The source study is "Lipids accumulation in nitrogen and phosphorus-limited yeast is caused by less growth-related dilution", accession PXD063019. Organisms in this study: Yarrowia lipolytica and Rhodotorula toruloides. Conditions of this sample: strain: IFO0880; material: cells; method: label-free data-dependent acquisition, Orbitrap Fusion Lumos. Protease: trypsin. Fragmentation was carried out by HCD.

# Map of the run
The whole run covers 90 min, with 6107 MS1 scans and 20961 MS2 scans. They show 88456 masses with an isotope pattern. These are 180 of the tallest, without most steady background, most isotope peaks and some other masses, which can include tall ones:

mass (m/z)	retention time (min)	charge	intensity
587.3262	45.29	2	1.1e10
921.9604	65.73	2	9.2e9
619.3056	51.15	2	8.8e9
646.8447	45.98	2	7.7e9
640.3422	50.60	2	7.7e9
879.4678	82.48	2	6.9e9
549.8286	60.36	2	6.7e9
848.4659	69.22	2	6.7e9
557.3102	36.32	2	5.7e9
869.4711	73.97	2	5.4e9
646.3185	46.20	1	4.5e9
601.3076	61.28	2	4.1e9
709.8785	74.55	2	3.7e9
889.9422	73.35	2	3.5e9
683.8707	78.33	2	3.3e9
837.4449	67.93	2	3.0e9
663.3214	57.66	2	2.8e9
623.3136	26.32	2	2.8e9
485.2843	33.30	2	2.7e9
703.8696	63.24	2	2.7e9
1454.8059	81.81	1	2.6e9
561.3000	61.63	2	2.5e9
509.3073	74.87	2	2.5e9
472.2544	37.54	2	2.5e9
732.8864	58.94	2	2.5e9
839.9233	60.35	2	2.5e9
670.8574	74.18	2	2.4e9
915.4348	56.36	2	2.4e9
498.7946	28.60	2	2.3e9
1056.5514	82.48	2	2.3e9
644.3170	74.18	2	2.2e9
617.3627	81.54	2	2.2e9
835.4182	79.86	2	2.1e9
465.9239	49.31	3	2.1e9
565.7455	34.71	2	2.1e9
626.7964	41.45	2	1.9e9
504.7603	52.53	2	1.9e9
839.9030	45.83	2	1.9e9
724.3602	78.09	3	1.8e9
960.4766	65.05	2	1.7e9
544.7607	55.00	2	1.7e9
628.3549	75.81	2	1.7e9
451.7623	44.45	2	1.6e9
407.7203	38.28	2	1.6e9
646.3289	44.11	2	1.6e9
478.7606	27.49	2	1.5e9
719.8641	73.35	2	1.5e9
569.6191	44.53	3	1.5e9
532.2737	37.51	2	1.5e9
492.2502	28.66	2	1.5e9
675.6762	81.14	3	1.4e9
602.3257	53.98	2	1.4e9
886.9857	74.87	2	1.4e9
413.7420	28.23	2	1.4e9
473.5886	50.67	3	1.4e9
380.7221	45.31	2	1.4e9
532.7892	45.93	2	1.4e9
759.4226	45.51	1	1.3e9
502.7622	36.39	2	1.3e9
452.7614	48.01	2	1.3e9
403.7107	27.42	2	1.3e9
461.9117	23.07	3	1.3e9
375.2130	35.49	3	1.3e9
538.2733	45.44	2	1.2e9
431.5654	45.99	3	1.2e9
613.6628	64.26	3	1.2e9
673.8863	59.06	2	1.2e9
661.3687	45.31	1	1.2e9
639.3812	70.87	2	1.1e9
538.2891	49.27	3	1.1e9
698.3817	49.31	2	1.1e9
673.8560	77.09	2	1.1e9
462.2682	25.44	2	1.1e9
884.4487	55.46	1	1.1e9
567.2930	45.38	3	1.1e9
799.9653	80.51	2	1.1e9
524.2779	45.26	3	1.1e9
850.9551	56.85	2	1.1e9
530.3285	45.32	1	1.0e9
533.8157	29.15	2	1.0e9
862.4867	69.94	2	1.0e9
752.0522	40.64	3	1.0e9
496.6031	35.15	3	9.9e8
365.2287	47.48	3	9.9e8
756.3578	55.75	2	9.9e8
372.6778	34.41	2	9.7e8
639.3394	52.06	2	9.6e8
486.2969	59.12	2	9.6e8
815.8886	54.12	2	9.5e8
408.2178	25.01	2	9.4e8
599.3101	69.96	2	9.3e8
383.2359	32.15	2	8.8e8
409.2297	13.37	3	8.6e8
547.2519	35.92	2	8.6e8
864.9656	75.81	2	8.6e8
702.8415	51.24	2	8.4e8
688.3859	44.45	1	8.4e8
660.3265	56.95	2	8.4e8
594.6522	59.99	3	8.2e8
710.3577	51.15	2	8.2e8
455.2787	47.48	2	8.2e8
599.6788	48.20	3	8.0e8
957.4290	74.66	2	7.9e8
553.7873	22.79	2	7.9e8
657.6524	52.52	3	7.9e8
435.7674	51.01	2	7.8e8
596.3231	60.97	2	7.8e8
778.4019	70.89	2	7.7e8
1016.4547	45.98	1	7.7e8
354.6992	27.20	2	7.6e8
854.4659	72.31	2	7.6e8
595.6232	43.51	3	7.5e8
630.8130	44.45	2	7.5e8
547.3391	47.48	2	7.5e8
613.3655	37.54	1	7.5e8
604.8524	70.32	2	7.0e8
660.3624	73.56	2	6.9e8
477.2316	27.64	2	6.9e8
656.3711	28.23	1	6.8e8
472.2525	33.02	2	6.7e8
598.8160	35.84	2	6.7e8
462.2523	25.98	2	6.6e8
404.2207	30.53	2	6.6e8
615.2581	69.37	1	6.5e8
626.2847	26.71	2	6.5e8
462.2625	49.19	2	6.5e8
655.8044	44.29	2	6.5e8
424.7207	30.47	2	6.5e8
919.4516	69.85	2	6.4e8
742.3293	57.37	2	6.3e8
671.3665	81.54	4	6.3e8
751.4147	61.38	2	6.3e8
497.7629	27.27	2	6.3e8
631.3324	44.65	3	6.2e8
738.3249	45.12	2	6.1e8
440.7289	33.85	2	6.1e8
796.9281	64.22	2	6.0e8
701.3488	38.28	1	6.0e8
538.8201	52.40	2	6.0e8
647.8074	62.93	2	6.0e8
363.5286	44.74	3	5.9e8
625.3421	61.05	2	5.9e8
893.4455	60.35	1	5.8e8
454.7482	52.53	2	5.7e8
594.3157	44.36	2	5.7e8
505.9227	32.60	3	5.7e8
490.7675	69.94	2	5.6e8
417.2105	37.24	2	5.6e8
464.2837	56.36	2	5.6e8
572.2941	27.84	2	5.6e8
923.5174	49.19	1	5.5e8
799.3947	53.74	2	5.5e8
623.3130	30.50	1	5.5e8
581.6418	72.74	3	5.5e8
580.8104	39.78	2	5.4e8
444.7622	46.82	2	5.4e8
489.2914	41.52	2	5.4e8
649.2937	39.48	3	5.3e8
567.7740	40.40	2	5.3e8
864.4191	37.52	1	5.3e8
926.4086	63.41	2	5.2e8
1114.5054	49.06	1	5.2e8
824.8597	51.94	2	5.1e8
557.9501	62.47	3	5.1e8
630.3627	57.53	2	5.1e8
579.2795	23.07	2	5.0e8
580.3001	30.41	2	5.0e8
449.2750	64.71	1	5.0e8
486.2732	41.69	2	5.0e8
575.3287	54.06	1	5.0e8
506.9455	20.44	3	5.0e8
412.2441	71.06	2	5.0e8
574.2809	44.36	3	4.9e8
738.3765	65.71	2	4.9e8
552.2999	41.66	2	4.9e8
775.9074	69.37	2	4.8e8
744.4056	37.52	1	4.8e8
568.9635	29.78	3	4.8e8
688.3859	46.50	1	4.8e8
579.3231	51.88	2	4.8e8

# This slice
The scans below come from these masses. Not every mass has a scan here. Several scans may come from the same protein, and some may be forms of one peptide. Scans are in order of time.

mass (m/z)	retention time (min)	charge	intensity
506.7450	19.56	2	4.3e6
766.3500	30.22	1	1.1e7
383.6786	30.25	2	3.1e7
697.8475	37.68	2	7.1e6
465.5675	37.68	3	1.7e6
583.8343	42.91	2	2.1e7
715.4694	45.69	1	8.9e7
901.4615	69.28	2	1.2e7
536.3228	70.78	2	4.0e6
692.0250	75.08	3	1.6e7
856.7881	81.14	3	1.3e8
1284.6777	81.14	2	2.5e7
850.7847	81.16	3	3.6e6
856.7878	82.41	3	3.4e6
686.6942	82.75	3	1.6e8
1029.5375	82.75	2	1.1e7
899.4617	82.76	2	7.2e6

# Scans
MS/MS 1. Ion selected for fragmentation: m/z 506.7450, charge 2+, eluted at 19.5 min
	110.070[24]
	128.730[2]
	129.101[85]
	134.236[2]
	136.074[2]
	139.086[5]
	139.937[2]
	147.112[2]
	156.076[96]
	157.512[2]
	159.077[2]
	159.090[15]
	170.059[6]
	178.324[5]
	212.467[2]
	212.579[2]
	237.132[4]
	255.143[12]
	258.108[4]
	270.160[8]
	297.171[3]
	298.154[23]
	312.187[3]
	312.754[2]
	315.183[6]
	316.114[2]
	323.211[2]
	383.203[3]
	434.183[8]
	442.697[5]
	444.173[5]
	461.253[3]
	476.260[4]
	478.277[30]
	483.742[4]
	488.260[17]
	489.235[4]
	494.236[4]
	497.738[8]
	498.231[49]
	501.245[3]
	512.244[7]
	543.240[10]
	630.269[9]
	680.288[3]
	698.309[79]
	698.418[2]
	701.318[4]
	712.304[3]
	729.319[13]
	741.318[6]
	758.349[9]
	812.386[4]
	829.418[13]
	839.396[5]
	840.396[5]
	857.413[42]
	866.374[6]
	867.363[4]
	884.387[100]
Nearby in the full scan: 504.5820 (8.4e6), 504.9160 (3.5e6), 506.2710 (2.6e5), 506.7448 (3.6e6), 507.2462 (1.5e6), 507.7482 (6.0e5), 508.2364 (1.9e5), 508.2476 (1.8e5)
First choice: KWGEEQVH
Chance of being right: 99%
Source protein: Phosphoglycerate mutase (FGENESH: predicted gene_11.198, A0A0K3CRQ8)
Identified fragments: y(7) at 884.387, y(1) at 156.076, y(6) at 698.309, precursor-NH3 2+ at 498.231, b(7) at 857.413, immonium H at 110.070, b(2)-NH3 at 298.154, immonium W at 159.090, a(7) at 829.418, y(2) at 255.143, b(6) at 758.349, precursor-H2O 2+ at 497.738, y(7)-NH3 2+ at 434.183, y(4) at 512.244, y(7)-H2O at 866.374, b(2) at 315.183, b(6)-NH3 at 741.318, int GEEQ at 444.173, b(7)-H2O 13C at 840.396, b(7)-H2O at 839.396, y(7) 2+ at 442.697, int EQ at 258.108, y(4)-H2O at 494.236, y(7)-NH3 at 867.363, y(2)-H2O at 237.132, y(3) at 383.203, b(4) at 501.245, b(2)-H2O at 297.171, int GEE at 316.114

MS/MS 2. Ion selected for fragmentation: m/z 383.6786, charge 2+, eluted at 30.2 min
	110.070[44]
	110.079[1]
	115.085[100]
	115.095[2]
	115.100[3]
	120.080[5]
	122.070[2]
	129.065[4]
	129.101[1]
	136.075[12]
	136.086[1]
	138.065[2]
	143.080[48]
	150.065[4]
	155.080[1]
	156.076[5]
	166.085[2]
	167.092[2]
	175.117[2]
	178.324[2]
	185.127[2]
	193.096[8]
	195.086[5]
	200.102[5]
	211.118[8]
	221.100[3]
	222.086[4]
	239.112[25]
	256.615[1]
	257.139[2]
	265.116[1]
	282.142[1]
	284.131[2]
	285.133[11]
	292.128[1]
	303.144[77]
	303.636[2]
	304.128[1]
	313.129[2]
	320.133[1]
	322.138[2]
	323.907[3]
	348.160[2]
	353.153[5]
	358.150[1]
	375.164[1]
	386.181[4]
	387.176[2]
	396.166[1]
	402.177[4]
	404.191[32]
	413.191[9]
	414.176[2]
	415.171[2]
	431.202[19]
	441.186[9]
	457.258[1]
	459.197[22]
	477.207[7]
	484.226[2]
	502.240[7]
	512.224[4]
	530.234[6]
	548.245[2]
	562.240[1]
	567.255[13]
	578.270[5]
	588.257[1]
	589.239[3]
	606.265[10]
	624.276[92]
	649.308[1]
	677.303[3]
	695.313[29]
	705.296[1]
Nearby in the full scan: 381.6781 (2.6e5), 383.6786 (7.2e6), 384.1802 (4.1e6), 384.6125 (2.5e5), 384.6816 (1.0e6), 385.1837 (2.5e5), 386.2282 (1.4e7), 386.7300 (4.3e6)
First choice: AAGYTHF
Chance of being right: 99%
Source protein: Phosphoglycerate mutase (FGENESH: predicted gene_11.198, A0A0K3CRQ8)
Identified fragments: a(2) at 115.085, y(5) at 624.276, y(2) at 303.144, b(2) at 143.080, immonium H at 110.070, y(3) at 404.191, y(6) at 695.313, int TH at 239.112, int GYTH at 459.197, y(4) at 567.255, immonium Y at 136.075, y(2)-H2O at 285.133, y(5)-H2O at 606.265, int TH-CO at 211.118, b(3) at 200.102, immonium F at 120.080, y(3)-H2O at 386.181, int AG at 129.065, int YTH at 402.177, y(6)-H2O at 677.303, y(6) 2+ at 348.160, y(1) at 166.085, int GYT at 322.138, y(4) 2+ at 284.131, y(5)-H2O 2+ at 303.636, int YT at 265.116, int AGY at 292.128, precursor-NH3 2+ at 375.164, int GYT-H2O at 304.128

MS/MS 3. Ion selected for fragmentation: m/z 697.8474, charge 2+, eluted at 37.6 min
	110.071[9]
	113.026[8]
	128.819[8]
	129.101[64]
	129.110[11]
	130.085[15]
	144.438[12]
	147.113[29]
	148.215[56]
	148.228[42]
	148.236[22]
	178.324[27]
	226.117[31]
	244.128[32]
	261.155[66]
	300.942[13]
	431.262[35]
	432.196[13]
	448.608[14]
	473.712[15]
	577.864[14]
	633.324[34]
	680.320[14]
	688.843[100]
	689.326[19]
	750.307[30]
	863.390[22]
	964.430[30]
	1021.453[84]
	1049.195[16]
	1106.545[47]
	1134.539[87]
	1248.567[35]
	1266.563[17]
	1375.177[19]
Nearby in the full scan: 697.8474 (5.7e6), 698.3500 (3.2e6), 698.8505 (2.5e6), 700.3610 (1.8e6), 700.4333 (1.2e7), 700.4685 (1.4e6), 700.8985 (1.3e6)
First choice: ERDYGELTGLNK
Chance of being right: 99%
Source protein: Phosphoglycerate mutase (FGENESH: predicted gene_11.198, A0A0K3CRQ8)
Identified fragments: precursor-H2O 2+ at 688.843, b(10) at 1134.539, b(9) at 1021.453, y(2) at 261.155, y(1)-H2O at 129.101, a(10) at 1106.545, b(11) at 1248.567, y(4) at 431.262, y(11) 2+ at 633.324, y(2)-NH3 at 244.128, b(6) at 750.307, b(8) at 964.430, y(1) at 147.113, b(7) at 863.390, precursor-NH3 2+ at 689.326, b(8)-H2O 2+ at 473.712, y(1)-NH3 at 130.085, b(7) 2+ at 432.196

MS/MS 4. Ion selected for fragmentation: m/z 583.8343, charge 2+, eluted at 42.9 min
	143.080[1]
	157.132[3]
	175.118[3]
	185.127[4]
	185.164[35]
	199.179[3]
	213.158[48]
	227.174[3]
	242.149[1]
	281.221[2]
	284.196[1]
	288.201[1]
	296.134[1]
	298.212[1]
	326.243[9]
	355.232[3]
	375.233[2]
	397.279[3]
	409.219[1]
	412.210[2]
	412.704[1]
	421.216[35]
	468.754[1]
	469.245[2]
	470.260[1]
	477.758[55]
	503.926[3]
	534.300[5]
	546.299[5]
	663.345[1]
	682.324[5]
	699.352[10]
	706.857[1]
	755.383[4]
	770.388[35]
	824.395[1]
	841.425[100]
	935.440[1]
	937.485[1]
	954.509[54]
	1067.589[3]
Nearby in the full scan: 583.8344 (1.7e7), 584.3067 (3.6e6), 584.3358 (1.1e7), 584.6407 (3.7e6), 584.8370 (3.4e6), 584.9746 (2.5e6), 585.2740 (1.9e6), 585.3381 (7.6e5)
First choice: VLIAAH[+15.9949]GNSLR
Chance of being right: 90%
Source protein: Phosphoglycerate mutase (FGENESH: predicted gene_11.198, A0A0K3CRQ8)
Identified fragments: y(8) at 841.425, y(9) 2+ at 477.758, y(9) at 954.509, b(2) at 213.158, y(7) at 770.388, y(8) 2+ at 421.216, a(2) at 185.164, y(6) at 699.352, b(3) at 326.243, y(5) at 546.299, y(6)-NH3 at 682.324, y(10) 2+ at 534.300, int IA at 185.127, int IA-CO at 157.132, y(10) at 1067.589, y(1) at 175.118, int LI-CO at 199.179, b(4) at 397.279, int LI at 227.174, y(9)-NH3 2+ at 469.245, y(3) at 375.233, y(8)-H2O 2+ at 412.210, y(8)-NH3 at 824.395, y(9)-H2O 2+ at 468.754, y(2) at 288.201, int IAAH[+15.9949] at 409.219, int LIA at 298.212, int AAH[+15.9949] at 296.134, y(9)-NH3 at 937.485, int AA at 143.080, y(8)-NH3 2+ at 412.704

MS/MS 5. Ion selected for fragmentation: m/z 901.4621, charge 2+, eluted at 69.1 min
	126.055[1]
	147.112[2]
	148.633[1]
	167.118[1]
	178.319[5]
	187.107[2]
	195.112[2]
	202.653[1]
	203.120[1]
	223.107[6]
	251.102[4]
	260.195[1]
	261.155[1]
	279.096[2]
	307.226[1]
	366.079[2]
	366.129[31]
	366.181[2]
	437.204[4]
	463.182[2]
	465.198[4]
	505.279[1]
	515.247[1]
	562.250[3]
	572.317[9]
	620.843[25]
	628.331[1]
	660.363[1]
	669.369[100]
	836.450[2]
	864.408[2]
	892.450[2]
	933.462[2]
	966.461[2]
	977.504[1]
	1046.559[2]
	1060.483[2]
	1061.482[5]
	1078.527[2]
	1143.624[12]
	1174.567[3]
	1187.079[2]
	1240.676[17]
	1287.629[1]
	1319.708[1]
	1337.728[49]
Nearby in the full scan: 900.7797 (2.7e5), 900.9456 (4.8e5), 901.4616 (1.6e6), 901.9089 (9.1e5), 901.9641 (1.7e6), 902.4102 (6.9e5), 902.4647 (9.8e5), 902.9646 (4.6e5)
First choice: SYDVPPPGGESLELTLK
Chance of being right: 99%
Source protein: Phosphoglycerate mutase (FGENESH: predicted gene_11.198, A0A0K3CRQ8)
Identified fragments: y(13) 2+ at 669.369, y(13) at 1337.728, b(3) at 366.129, y(12) 2+ at 620.843, y(12) at 1240.676, y(11) at 1143.624, y(11) 2+ at 572.317, a(2) at 223.107, a(4) at 437.204, b(2) at 251.102, b(4) at 465.198, b(5) at 562.250, int YD at 279.096, precursor-H2O 2+ at 892.450, int PP at 195.112, y(1) at 147.112, y(13)-H2O 2+ at 660.363, y(13)-H2O at 1319.708, int PP-CO at 167.118, y(2) at 260.195

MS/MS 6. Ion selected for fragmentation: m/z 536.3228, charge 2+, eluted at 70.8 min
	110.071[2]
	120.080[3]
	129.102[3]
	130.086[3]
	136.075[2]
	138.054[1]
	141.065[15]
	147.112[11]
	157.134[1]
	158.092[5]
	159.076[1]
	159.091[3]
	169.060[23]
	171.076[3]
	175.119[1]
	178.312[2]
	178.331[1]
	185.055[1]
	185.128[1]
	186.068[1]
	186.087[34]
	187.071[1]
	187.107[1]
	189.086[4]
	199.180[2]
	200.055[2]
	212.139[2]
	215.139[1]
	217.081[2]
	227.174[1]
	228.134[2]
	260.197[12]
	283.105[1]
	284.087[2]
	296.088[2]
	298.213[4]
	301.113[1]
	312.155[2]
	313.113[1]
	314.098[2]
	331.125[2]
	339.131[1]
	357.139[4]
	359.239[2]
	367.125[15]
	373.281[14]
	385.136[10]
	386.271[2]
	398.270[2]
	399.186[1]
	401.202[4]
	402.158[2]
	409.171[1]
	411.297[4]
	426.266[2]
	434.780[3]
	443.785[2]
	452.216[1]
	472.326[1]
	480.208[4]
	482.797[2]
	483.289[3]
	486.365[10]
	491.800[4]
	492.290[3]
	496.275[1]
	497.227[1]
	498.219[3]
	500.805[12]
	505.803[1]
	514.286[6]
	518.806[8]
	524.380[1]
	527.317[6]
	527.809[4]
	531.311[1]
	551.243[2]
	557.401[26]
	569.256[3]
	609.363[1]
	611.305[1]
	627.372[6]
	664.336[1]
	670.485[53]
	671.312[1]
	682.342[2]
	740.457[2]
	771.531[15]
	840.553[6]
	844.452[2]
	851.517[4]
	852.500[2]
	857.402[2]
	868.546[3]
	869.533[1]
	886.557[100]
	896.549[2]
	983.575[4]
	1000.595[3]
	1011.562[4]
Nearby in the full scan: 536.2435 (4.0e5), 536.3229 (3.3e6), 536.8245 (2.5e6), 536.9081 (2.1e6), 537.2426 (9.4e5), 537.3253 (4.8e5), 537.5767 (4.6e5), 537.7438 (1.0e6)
First choice: ANDTLAIILK
Chance of being right: 99%
Source protein: Phosphoglycerate mutase (FGENESH: predicted gene_11.198, A0A0K3CRQ8)
Identified fragments: y(8) at 886.557, y(6) at 670.485, b(2) at 186.087, y(5) at 557.401, b(2)-NH3 at 169.060, y(7) at 771.531, y(3) at 373.281, y(2) at 260.197, y(9) 2+ at 500.805, y(1) at 147.112, y(4) at 486.365, b(4)-NH3 at 385.136, precursor-H2O 2+ at 527.317, a(2) at 158.092, int LAII at 411.297, y(9)-NH3 at 983.575, int DT-CO at 189.086, int LAI at 298.213, y(9)-H2O 2+ at 491.800, int DTLA at 401.202, precursor-NH3 2+ at 527.809, b(5)-NH3 at 498.219, y(9)-NH3 2+ at 492.290, y(1)-H2O at 129.102, y(9) at 1000.595, b(6)-NH3 at 569.256, y(8)-H2O at 868.546, y(8)-H2O 2+ at 434.780, y(1)-NH3 at 130.086, int II-CO at 199.180, int DT at 217.081, b(7)-NH3 at 682.342, y(8) 2+ at 443.785, int NDT at 331.125, b(3)-NH3 at 284.087, y(7) 2+ at 386.271, b(4) at 402.158, int II at 227.174, int LA at 185.128, int NDT-H2O at 313.113, y(8)-NH3 at 869.533, b(3)-H2O at 283.105, b(3) at 301.113, int LA-CO at 157.134, int TL at 215.139

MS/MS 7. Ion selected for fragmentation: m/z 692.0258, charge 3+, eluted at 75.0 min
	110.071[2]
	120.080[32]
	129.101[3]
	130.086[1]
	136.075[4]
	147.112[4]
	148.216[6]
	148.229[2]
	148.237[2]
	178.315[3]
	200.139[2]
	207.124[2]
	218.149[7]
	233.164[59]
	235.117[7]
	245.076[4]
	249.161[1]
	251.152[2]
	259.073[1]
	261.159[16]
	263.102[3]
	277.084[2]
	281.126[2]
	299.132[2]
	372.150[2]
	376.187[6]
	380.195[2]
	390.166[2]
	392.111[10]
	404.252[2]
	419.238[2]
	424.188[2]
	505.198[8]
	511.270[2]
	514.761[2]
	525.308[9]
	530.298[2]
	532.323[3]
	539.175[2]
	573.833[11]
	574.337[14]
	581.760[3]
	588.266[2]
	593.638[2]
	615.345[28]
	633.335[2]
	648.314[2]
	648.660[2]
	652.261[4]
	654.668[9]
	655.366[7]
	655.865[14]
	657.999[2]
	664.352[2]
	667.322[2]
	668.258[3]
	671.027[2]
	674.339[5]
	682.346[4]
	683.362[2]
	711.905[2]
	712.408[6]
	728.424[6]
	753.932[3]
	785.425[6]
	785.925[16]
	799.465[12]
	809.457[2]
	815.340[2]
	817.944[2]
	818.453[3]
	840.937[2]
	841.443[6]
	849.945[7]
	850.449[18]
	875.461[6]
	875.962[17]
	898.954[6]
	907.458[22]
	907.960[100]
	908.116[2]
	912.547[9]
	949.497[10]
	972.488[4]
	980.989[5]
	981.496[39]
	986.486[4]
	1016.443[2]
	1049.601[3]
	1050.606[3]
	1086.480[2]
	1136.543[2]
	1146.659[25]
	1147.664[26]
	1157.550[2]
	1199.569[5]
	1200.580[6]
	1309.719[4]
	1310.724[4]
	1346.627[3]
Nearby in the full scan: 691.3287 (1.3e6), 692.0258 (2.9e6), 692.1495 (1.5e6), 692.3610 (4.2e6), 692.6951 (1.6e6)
First choice: LFDEM[+15.9949]IYPHLAIPNSVAK
Chance of being right: 99%
Source protein: FGENESH: predicted gene_6.220 protein (FGENESH: predicted gene_6.220, A0A0K3CFU1)
Identified fragments: a(2) at 233.164, immonium F at 120.080, y(6) at 615.345, y(11) 13C at 1147.664, y(11) at 1146.659, y(16) 2+ at 907.458, b(2) at 261.159, y(11) 2+ 13C at 574.337, y(8) at 799.465, y(11) 2+ at 573.833, int DEM[+15.9949] at 392.111, y(10) 2+ at 525.308, y(9) at 912.547, y(2) at 218.149, y(12) 2+ at 655.366, int PH at 235.117, y(15) 2+ at 849.945, y(16)-CH4SO 2+ at 875.461, b(3) at 376.187, y(7) at 728.424, y(16)-NH3 2+ at 898.954, y(14) 2+ at 785.425, y(17) 2+ at 980.989, b(5) at 652.261, y(17)-NH3 2+ at 972.488, y(1) at 147.112, y(12) 13C at 1310.724, y(12) at 1309.719, int DE at 245.076, immonium Y at 136.075, y(1)-H2O at 129.101, y(10) 13C at 1050.606, int PHLAI at 532.323, y(15)-CH4SO 2+ 13C at 818.453, b(9) 2+ at 581.760, int FD at 263.102, y(10) at 1049.601, b(11) at 1346.627, y(13) 2+ at 711.905, y(15)-H2O 2+ at 840.937, immonium H at 110.071, int PNS at 299.132, int FDEM[+15.9949] at 539.175, int PNS-H2O at 281.126, b(5)-CH4SO at 588.266, y(2)-H2O at 200.139, y(15)-CH4SO 2+ at 817.944, y(4) at 404.252, int PH-CO at 207.124, int M[+15.9949]IY at 424.188, int PHLA at 419.238, int EM[+15.9949] at 277.084, int EM[+15.9949]I at 390.166, y(1)-NH3 at 130.086, int EM[+15.9949]-H2O at 259.073

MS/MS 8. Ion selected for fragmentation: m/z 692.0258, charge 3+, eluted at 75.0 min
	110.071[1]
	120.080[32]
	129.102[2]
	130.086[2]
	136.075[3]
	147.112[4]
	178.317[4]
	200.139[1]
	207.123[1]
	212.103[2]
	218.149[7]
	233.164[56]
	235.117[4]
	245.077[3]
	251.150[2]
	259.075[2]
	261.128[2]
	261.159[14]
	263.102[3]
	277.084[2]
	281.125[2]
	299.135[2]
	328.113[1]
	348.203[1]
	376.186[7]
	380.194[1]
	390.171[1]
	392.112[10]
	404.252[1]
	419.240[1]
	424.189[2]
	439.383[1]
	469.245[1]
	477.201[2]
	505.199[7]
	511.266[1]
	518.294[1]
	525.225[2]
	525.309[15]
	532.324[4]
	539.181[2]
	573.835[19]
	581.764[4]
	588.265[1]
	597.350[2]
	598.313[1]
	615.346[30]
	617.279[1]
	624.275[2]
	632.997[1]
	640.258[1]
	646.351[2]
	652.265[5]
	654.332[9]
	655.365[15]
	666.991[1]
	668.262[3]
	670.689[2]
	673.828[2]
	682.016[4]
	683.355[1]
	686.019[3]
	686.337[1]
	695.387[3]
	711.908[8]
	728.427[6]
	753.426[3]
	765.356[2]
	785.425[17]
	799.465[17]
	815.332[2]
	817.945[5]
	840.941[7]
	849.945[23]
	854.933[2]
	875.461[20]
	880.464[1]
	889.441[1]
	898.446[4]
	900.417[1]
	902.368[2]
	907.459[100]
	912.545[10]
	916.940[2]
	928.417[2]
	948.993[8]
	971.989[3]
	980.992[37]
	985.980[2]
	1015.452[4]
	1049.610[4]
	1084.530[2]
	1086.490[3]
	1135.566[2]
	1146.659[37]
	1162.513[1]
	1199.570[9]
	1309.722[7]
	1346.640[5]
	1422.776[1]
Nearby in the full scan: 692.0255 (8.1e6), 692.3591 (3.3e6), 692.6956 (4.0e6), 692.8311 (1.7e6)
Same precursor as scan 7 and at about the same time. The peaks in common include that scan's y(11) 2+, y(12), y(12) 2+, y(13) 2+, y(14) 2+, y(15) 2+, y(16) 2+ and y(17) 2+.
First choice: LFDEM[+15.9949]IYPHLAIPNSVAK
Chance of being right: 99%
Source protein: FGENESH: predicted gene_6.220 protein (FGENESH: predicted gene_6.220, A0A0K3CFU1)
Identified fragments: y(16) 2+ at 907.459, a(2) at 233.164, y(17) 2+ at 980.992, y(11) at 1146.659, immonium F at 120.080, y(6) at 615.346, y(15) 2+ at 849.945, y(16)-CH4SO 2+ at 875.461, y(11) 2+ at 573.835, y(8) at 799.465, y(14) 2+ at 785.425, y(10) 2+ at 525.309, y(12) 2+ at 655.365, b(2) at 261.159, y(9) at 912.545, int DEM[+15.9949] at 392.112, y(17) 3+ at 654.332, y(17)-CH4SO 2+ at 948.993, y(13) 2+ at 711.908, y(15)-H2O 2+ at 840.941, int DEM[+15.9949]I at 505.199, b(3) at 376.186, y(12) at 1309.722, y(2) at 218.149, y(7) at 728.427, y(15)-CH4SO 2+ at 817.945, b(11) at 1346.640, b(5) at 652.265, int PH at 235.117, b(9) 2+ at 581.764, y(10) at 1049.610, y(1) at 147.112, int PHLAI at 532.324, y(16)-H2O 2+ at 898.446, int FD at 263.102, precursor-H2O 3+ at 686.019, y(14)-CH4SO 2+ at 753.426, y(17)-H2O 2+ at 971.989, immonium Y at 136.075, int DE at 245.077, y(1)-H2O at 129.102, int FDEM[+15.9949] at 539.181, int PNS-H2O at 281.125, int EM[+15.9949] at 277.084, y(1)-NH3 at 130.086, int M[+15.9949]I at 261.128, int HL at 251.150, b(11) 2+ at 673.828, int EM[+15.9949]-H2O at 259.075, int PNS at 299.135, precursor-CH4SO 3+ at 670.689, int PN at 212.103, b(7) at 928.417, int M[+15.9949]IY at 424.189, int PHLA at 419.240, int PH-CO at 207.123, immonium H at 110.071, int PHL at 348.203, y(5) at 518.294, b(9) at 1162.513, y(2)-H2O at 200.139, y(6)-NH3 at 598.313, b(5)-CH4SO at 588.265, y(4) at 404.252, int EM[+15.9949]I at 390.171, a(7) at 900.417, int IYPH at 511.266

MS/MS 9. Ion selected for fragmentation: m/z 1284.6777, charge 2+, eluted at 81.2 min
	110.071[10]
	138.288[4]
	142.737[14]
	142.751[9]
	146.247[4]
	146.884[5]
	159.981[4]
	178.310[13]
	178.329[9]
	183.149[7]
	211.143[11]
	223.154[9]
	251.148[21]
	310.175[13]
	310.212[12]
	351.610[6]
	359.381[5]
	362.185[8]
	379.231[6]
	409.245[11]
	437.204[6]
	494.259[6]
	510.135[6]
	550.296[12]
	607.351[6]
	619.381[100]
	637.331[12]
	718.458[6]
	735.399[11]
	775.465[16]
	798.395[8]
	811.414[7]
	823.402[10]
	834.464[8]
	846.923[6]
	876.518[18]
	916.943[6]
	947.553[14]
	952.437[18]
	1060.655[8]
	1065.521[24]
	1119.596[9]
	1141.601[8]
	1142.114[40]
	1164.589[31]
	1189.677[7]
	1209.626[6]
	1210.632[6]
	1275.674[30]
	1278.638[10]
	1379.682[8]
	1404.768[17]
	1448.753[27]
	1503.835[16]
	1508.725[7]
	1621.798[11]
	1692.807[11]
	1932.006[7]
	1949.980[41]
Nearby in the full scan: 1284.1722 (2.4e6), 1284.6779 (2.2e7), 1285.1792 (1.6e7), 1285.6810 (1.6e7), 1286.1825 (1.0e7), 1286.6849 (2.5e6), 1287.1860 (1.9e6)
First choice: HLEGLSGEEIVNTELATGVPIVYK
Chance of being right: 99%
Source protein: Phosphoglycerate mutase (FGENESH: predicted gene_11.198, A0A0K3CRQ8)
Identified fragments: y(5) at 619.381, b(19) at 1949.980, b(11) at 1164.589, precursor-H2O 2+ at 1275.674, b(10) at 1065.521, b(2) at 251.148, b(9) at 952.437, y(8) at 876.518, y(13) at 1404.768, y(14) at 1503.835, y(7) at 775.465, y(9) at 947.553, y(2) at 310.175, int VPI at 310.212, b(5) at 550.296, b(6) at 637.331, b(15) at 1621.798, y(3) at 409.245, int PI at 211.143, b(12) at 1278.638, b(8) at 823.402, immonium H at 110.071, a(2) at 223.154, y(10) at 1060.655, b(3)-H2O at 362.185, b(13) at 1379.682, int PI-CO at 183.149, b(14) at 1508.725, b(15) 2+ at 811.414, y(18) at 1932.006, y(11) at 1189.677, y(6) at 718.458, b(16) 2+ at 846.923, b(18)-H2O 2+ at 916.943

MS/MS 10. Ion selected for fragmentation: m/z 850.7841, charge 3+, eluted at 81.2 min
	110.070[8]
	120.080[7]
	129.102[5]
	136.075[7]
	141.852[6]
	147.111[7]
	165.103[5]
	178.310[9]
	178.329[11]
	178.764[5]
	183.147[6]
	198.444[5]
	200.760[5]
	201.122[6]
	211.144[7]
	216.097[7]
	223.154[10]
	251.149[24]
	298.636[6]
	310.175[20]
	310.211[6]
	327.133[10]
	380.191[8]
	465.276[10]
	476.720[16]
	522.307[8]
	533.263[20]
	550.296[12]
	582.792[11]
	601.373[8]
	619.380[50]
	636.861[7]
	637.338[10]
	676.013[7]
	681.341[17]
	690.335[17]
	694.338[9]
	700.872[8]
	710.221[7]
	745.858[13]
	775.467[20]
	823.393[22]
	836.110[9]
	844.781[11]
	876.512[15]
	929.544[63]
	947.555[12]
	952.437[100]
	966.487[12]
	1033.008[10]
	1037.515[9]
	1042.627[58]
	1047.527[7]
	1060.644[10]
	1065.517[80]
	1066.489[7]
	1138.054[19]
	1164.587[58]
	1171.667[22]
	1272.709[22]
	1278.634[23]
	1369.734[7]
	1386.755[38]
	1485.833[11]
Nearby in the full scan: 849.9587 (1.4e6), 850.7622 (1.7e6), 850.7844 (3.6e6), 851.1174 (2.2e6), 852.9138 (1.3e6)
Against scan 9, the neutral mass is about 18.01 Da lighter. The peaks in common include that scan's b(11), b(12), y(2), y(5), y(7), y(8), y(9) and y(10). Shifted by that mass: scan 9's y(11) to 1171.667, y(13) to 1386.755, y(14) to 1485.833.
First choice: HLEGLSGEEIVNTE[-18.0106]LATGVPIVYK
Chance of being right: 60%
Alternative assignments: HLEGLSGEEIVNT[-18.0106]ELATGVPIVYK [20%]; another sequence or form [20%]
The peaks do not settle the modification site.
Source protein: Phosphoglycerate mutase (FGENESH: predicted gene_11.198, A0A0K3CRQ8), if the peptide is right
Identified fragments, assuming the first: b(9) at 952.437, b(10) at 1065.517, y(9)-H2O at 929.544, b(11) at 1164.587, y(10)-H2O at 1042.627, y(5) at 619.380, y(13) at 1386.755, b(2) at 251.149, b(12) at 1278.634, b(8) at 823.393, y(11) at 1171.667, y(12) at 1272.709, y(2) at 310.175, b(10) 2+ at 533.263, y(7) at 775.467, b(13)-H2O 2+ at 681.341, b(13) 2+ at 690.335, b(9) 2+ at 476.720, y(8) at 876.512, b(14) 2+ at 745.858, b(19) 2+ at 966.487, b(5) at 550.296, y(9) at 947.555, y(14) at 1485.833, precursor-H2O 3+ at 844.781, b(11) 2+ at 582.792, y(10) at 1060.644, y(9)-H2O 2+ at 465.276, a(2) at 223.154, a(10) at 1037.515, y(10)-NH3 2+ at 522.307, b(3) at 380.191, immonium H at 110.070, y(12) 2+ at 636.861, immonium Y at 136.075, y(1) at 147.111, int NT at 216.097, y(13)-NH3 at 1369.734, int PI at 211.144, int LS at 201.122, int VPI at 310.211, int PI-CO at 183.147, y(1)-H2O at 129.102

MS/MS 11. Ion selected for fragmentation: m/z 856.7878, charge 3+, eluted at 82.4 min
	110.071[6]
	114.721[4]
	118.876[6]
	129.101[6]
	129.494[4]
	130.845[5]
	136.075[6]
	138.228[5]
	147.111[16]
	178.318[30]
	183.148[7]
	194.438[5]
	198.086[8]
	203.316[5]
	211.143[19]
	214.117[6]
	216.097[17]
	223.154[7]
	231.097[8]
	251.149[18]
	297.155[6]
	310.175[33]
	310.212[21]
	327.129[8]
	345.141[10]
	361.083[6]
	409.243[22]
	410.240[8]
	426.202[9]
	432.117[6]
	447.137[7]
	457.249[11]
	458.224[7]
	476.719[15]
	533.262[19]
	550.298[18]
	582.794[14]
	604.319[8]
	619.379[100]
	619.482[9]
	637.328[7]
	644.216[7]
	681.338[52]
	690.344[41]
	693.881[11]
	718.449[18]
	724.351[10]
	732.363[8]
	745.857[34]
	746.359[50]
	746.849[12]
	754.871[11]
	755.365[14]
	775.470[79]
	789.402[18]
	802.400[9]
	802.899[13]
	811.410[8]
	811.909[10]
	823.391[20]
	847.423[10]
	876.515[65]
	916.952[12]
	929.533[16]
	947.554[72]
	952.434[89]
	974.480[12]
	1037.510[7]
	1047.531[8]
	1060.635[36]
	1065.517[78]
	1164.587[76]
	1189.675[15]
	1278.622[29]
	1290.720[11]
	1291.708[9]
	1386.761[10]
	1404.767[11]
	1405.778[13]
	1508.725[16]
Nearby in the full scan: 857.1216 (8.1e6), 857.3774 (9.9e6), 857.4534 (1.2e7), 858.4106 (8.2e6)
Same neutral mass as scan 9, in a different charge state. Recurring here: that scan's y(5), y(6), y(7), y(8), y(9), y(10), y(11) and y(13).
First choice: HLEGLSGEEIVNTELATGVPIVYK
Chance of being right: 99%
Source protein: Phosphoglycerate mutase (FGENESH: predicted gene_11.198, A0A0K3CRQ8)
Identified fragments: y(5) at 619.379, b(9) at 952.434, y(7) at 775.470, b(10) at 1065.517, b(11) at 1164.587, y(9) at 947.554, y(8) at 876.515, b(13)-H2O 2+ at 681.338, b(14)-H2O 2+ 13C at 746.359, b(13) 2+ at 690.344, y(10) at 1060.635, b(14)-H2O 2+ at 745.857, y(2) at 310.175, b(12) at 1278.622, y(3) at 409.243, int VPI at 310.212, b(8) at 823.391, b(10) 2+ at 533.262, int PI at 211.143, y(6) at 718.449, b(2) at 251.149, b(5) at 550.298, int NT at 216.097, y(1) at 147.111, y(9)-H2O at 929.533, b(14) at 1508.725, y(11) at 1189.675, b(9) 2+ at 476.719, b(11) 2+ at 582.794, y(13) 13C at 1405.778, b(15)-NH3 2+ at 802.899, b(18)-H2O 2+ at 916.952, y(12) at 1290.720, y(13)-H2O 2+ at 693.881, b(14) 2+ at 754.871, y(13) at 1404.767, y(13)-H2O at 1386.761, b(15) 2+ 13C at 811.909, int NTE at 345.141, b(15)-H2O 2+ at 802.400, int NTE-H2O at 327.129, int NT-H2O at 198.086, int TE at 231.097, b(15) 2+ at 811.410, int NTEL at 458.224, a(2) at 223.154, b(6) at 637.328, int PI-CO at 183.148, y(1)-H2O at 129.101, int VN at 214.117, immonium Y at 136.075, immonium H at 110.071

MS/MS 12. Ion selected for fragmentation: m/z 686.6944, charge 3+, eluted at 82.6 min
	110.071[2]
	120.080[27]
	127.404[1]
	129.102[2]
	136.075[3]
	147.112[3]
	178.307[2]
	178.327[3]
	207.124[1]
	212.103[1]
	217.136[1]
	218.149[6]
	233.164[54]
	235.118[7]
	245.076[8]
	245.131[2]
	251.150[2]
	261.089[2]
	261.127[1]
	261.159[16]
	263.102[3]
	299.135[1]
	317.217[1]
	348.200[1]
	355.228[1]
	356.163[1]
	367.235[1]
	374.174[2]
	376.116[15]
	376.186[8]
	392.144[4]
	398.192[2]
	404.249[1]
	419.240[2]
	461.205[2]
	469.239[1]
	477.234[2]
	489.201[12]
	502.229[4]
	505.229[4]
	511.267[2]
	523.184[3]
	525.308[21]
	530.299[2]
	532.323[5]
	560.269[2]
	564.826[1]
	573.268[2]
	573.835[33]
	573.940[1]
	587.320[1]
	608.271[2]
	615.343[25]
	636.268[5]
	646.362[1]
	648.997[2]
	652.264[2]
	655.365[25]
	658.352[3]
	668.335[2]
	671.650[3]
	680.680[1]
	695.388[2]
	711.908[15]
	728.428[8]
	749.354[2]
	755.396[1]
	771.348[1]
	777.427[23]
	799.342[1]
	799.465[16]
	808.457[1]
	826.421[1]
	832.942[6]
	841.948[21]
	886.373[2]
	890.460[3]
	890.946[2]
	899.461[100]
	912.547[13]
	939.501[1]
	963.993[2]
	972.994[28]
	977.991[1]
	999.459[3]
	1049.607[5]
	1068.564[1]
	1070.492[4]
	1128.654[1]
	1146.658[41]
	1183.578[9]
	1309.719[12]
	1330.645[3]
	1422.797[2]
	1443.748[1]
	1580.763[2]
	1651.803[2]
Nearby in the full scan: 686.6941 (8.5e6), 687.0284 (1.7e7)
Against scan 7, the neutral mass is about 15.99 Da lighter. The peaks in common include scan 7's y(9), y(10), y(10) 2+, y(11), y(11) 2+, y(12), y(12) 2+ and y(13) 2+. Shifted by that mass, divided by the ion's charge: that scan's b(5) to 636.268, b(11) to 1330.645, y(14) 2+ to 777.427, y(15) 2+ to 841.948, y(16) 2+ to 899.461.
First choice: LFDEMIYPHLAIPNSVAK
Chance of being right: 99%
Source protein: FGENESH: predicted gene_6.220 protein (FGENESH: predicted gene_6.220, A0A0K3CFU1)
Identified fragments: y(16) 2+ at 899.461, a(2) at 233.164, y(11) at 1146.658, y(11) 2+ at 573.835, y(17) 2+ at 972.994, immonium F at 120.080, y(6) at 615.343, y(12) 2+ at 655.365, y(14) 2+ at 777.427, y(10) 2+ at 525.308, y(15) 2+ at 841.948, y(8) at 799.465, b(2) at 261.159, int DEM at 376.116, y(13) 2+ at 711.908, y(9) at 912.547, int DEMI at 489.201, y(12) at 1309.719, b(3) at 376.186, int DE at 245.076, y(7) at 728.428, int PH at 235.118, y(15)-H2O 2+ at 832.942, y(2) at 218.149, y(10) at 1049.607, b(5) at 636.268, int PHLAI at 532.323, b(4) at 505.229, int FDE at 392.144, immonium Y at 136.075, int FD at 263.102, int FDEM at 523.184, y(16)-H2O 2+ at 890.460, b(11) at 1330.645, y(1) at 147.112, int EMI at 374.174, y(17)-H2O 2+ at 963.993, int HL at 251.150, b(6) at 749.354, int EM at 261.089, int PHLA at 419.240, y(13) at 1422.797, a(5) at 608.271, int IYPH at 511.267, y(1)-H2O at 129.102, immonium H at 110.071, y(16)-NH3 2+ at 890.946, y(17) 3+ at 648.997, a(4) at 477.234, int MI at 245.131, int MI-CO at 217.136, int PHL at 348.200, y(11)-H2O at 1128.654, int EMI-H2O at 356.163, y(4) at 404.249, y(11)-H2O 2+ at 564.826, int PNS at 299.135, y(3) at 317.217, int PH-CO at 207.124, y(12)-H2O 2+ at 646.362, int PN at 212.103, int PNSVA at 469.239

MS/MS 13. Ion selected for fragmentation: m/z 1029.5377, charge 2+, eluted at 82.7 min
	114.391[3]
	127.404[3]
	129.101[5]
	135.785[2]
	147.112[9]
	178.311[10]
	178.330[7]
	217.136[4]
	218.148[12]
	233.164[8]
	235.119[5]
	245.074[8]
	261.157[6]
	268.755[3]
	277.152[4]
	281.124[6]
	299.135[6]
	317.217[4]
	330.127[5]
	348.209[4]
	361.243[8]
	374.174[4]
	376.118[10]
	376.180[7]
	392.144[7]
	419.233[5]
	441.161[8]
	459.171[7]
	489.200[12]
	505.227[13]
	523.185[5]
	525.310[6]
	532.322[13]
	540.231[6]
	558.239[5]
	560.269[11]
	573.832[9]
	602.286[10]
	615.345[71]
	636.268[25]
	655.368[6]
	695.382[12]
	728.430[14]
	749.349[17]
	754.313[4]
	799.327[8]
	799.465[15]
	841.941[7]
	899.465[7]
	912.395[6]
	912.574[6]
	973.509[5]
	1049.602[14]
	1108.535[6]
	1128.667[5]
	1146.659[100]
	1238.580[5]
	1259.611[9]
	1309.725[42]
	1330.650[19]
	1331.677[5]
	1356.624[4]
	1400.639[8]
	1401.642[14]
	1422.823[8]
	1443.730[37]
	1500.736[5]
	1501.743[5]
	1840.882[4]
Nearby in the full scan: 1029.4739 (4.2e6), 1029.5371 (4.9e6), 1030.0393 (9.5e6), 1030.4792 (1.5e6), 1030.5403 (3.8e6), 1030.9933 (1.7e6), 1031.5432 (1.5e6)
Same neutral mass as scan 12, in a different charge state and at about the same time. The peaks in common include that scan's y(10) 2+, y(11), y(11) 2+, y(12), y(12) 2+, y(13), y(15) 2+ and y(16) 2+.
First choice: LFDEMIYPHLAIPNSVAK
Chance of being right: 99%
Source protein: FGENESH: predicted gene_6.220 protein (FGENESH: predicted gene_6.220, A0A0K3CFU1)
Identified fragments: y(11) at 1146.659, y(6) at 615.345, y(12) at 1309.725, b(12) at 1443.730, b(5) at 636.268, b(11) at 1330.650, b(6) at 749.349, y(8) at 799.465, y(7) at 728.430, y(10) at 1049.602, b(4) at 505.227, int PHLAI at 532.322, y(2) at 218.148, int DEMI at 489.200, int DEM at 376.118, b(10) at 1259.611, y(1) at 147.112, y(11) 2+ at 573.832, y(13) at 1422.823, a(2) at 233.164, int DE at 245.074, int FDE at 392.144, b(3) at 376.180, y(15) 2+ at 841.941, y(16) 2+ at 899.465, b(2) at 261.157, y(12) 2+ at 655.368, int PNS-H2O at 281.124, int PNS at 299.135, y(10) 2+ at 525.310, y(1)-H2O at 129.101, y(11)-H2O at 1128.667, int FDEM at 523.185, int PH at 235.119, int EMI at 374.174, y(3) at 317.217, int IY at 277.152

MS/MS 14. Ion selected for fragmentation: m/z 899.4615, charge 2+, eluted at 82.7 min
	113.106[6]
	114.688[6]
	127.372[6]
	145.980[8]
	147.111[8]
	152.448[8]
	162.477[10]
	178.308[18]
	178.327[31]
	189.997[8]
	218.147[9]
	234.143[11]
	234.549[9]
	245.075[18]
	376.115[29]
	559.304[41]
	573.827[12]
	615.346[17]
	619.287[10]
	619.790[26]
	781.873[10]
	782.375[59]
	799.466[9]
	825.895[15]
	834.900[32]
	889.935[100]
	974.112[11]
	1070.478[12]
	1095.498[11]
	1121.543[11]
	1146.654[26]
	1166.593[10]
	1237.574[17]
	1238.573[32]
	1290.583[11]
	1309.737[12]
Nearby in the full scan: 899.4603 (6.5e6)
Compared with scan 13, the neutral mass is about 260.15 Da lighter. The two peak together, so the shorter may have broken off the longer in the ion source. Recurring here: that scan's y(1), y(2), y(6), y(8), y(11), y(11) 2+ and y(12). Moved by the same mass: scan 13's b(4) to 245.075 (b(2) here), b(5) to 376.115 (b(3) here), b(11) to 1070.478 (b(9) here).
First choice: DEMIYPHLAIPNSVAK
Chance of being right: 99%
Source protein: FGENESH: predicted gene_6.220 protein (FGENESH: predicted gene_6.220, A0A0K3CFU1)
Identified fragments: b(14)-NH3 2+ at 782.375, b(3) at 376.115, y(11) at 1146.654, b(2) at 245.075, y(6) at 615.346, y(12) at 1309.737, b(9) at 1070.478, y(11) 2+ at 573.827, b(14)-H2O 2+ at 781.873, y(8) at 799.466, y(2) at 218.147, y(1) at 147.111

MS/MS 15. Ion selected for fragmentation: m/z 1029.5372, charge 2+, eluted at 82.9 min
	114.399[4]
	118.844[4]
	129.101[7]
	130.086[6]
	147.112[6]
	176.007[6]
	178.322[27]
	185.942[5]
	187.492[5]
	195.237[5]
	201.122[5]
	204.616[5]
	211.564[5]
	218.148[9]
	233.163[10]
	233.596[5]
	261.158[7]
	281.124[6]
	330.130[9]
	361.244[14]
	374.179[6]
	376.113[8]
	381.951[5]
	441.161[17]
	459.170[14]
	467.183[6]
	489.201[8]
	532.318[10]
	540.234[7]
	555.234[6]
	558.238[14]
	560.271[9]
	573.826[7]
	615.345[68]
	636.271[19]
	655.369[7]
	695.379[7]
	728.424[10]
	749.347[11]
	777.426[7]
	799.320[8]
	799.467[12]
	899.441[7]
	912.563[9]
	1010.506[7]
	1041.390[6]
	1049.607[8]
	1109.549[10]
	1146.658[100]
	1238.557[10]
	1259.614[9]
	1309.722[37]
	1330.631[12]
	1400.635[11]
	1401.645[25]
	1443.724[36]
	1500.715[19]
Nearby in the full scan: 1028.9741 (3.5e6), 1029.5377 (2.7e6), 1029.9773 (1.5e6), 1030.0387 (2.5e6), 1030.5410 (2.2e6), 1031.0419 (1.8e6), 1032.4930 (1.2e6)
The same precursor as scan 13 and at about the same time. The peaks in common include scan 13's y(6), y(7), y(8), y(10), y(11), y(11) 2+, y(12) and y(12) 2+.
First choice: LFDEMIYPHLAIPNSVAK
Chance of being right: 99%
Source protein: FGENESH: predicted gene_6.220 protein (FGENESH: predicted gene_6.220, A0A0K3CFU1)
Identified fragments: y(11) at 1146.658, y(6) at 615.345, y(12) at 1309.722, b(12) at 1443.724, b(5) at 636.271, b(11) at 1330.631, y(8) at 799.467, b(6) at 749.347, y(7) at 728.424, a(2) at 233.163, int PHLAI at 532.318, y(2) at 218.148, b(10) at 1259.614, y(9) at 912.563, y(10) at 1049.607, int DEM at 376.113, int DEMI at 489.201, b(2) at 261.158, y(12) 2+ at 655.369, y(11) 2+ at 573.826, y(14) 2+ at 777.426, y(1)-H2O at 129.101, y(1) at 147.112, y(1)-NH3 at 130.086, y(2)-NH3 at 201.122

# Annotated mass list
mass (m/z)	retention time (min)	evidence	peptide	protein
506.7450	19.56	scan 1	KWGEEQVH	Phosphoglycerate mutase (A0A0K3CRQ8)
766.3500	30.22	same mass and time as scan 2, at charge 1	AAGYTHF	Phosphoglycerate mutase (A0A0K3CRQ8)
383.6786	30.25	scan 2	AAGYTHF	Phosphoglycerate mutase (A0A0K3CRQ8)
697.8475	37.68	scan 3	ERDYGELTGLNK	Phosphoglycerate mutase (A0A0K3CRQ8)
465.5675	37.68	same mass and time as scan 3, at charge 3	ERDYGELTGLNK	Phosphoglycerate mutase (A0A0K3CRQ8)
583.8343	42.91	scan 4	VLIAAH[+15.9949]GNSLR	Phosphoglycerate mutase (A0A0K3CRQ8)
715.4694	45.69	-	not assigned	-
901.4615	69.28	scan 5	SYDVPPPGGESLELTLK	Phosphoglycerate mutase (A0A0K3CRQ8)
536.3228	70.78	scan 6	ANDTLAIILK	Phosphoglycerate mutase (A0A0K3CRQ8)
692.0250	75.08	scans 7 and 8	LFDEM[+15.9949]IYPHLAIPNSVAK	FGENESH: predicted gene_6.220 protein (A0A0K3CFU1)
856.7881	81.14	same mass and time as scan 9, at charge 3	HLEGLSGEEIVNTELATGVPIVYK	Phosphoglycerate mutase (A0A0K3CRQ8)
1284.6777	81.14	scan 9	HLEGLSGEEIVNTELATGVPIVYK	Phosphoglycerate mutase (A0A0K3CRQ8)
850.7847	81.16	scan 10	HLEGLSGEEIVNTE[-18.0106]LATGVPIVYK (uncertain)	Phosphoglycerate mutase (A0A0K3CRQ8), if the peptide is right
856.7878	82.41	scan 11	HLEGLSGEEIVNTELATGVPIVYK	Phosphoglycerate mutase (A0A0K3CRQ8)
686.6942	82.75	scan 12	LFDEMIYPHLAIPNSVAK	FGENESH: predicted gene_6.220 protein (A0A0K3CFU1)
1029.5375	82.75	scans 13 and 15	LFDEMIYPHLAIPNSVAK	FGENESH: predicted gene_6.220 protein (A0A0K3CFU1)
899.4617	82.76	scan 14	DEMIYPHLAIPNSVAK	FGENESH: predicted gene_6.220 protein (A0A0K3CFU1)

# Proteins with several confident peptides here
- Scans 1, 2, 3, 4, 5, 6, 9 and 11: 7 peptides of Phosphoglycerate mutase (FGENESH: predicted gene_11.198, A0A0K3CRQ8). These scans cover residues 50-56, 67-76, 93-104, 110-117, 122-138, 158-168 and 173-196 of its 214 residues. Scan 10 may belong here too.
- Scans 7, 8, 12, 13, 14 and 15: 2 peptides of FGENESH: predicted gene_6.220 protein (FGENESH: predicted gene_6.220, A0A0K3CFU1). These scans cover residues 261-278 of its 305 residues.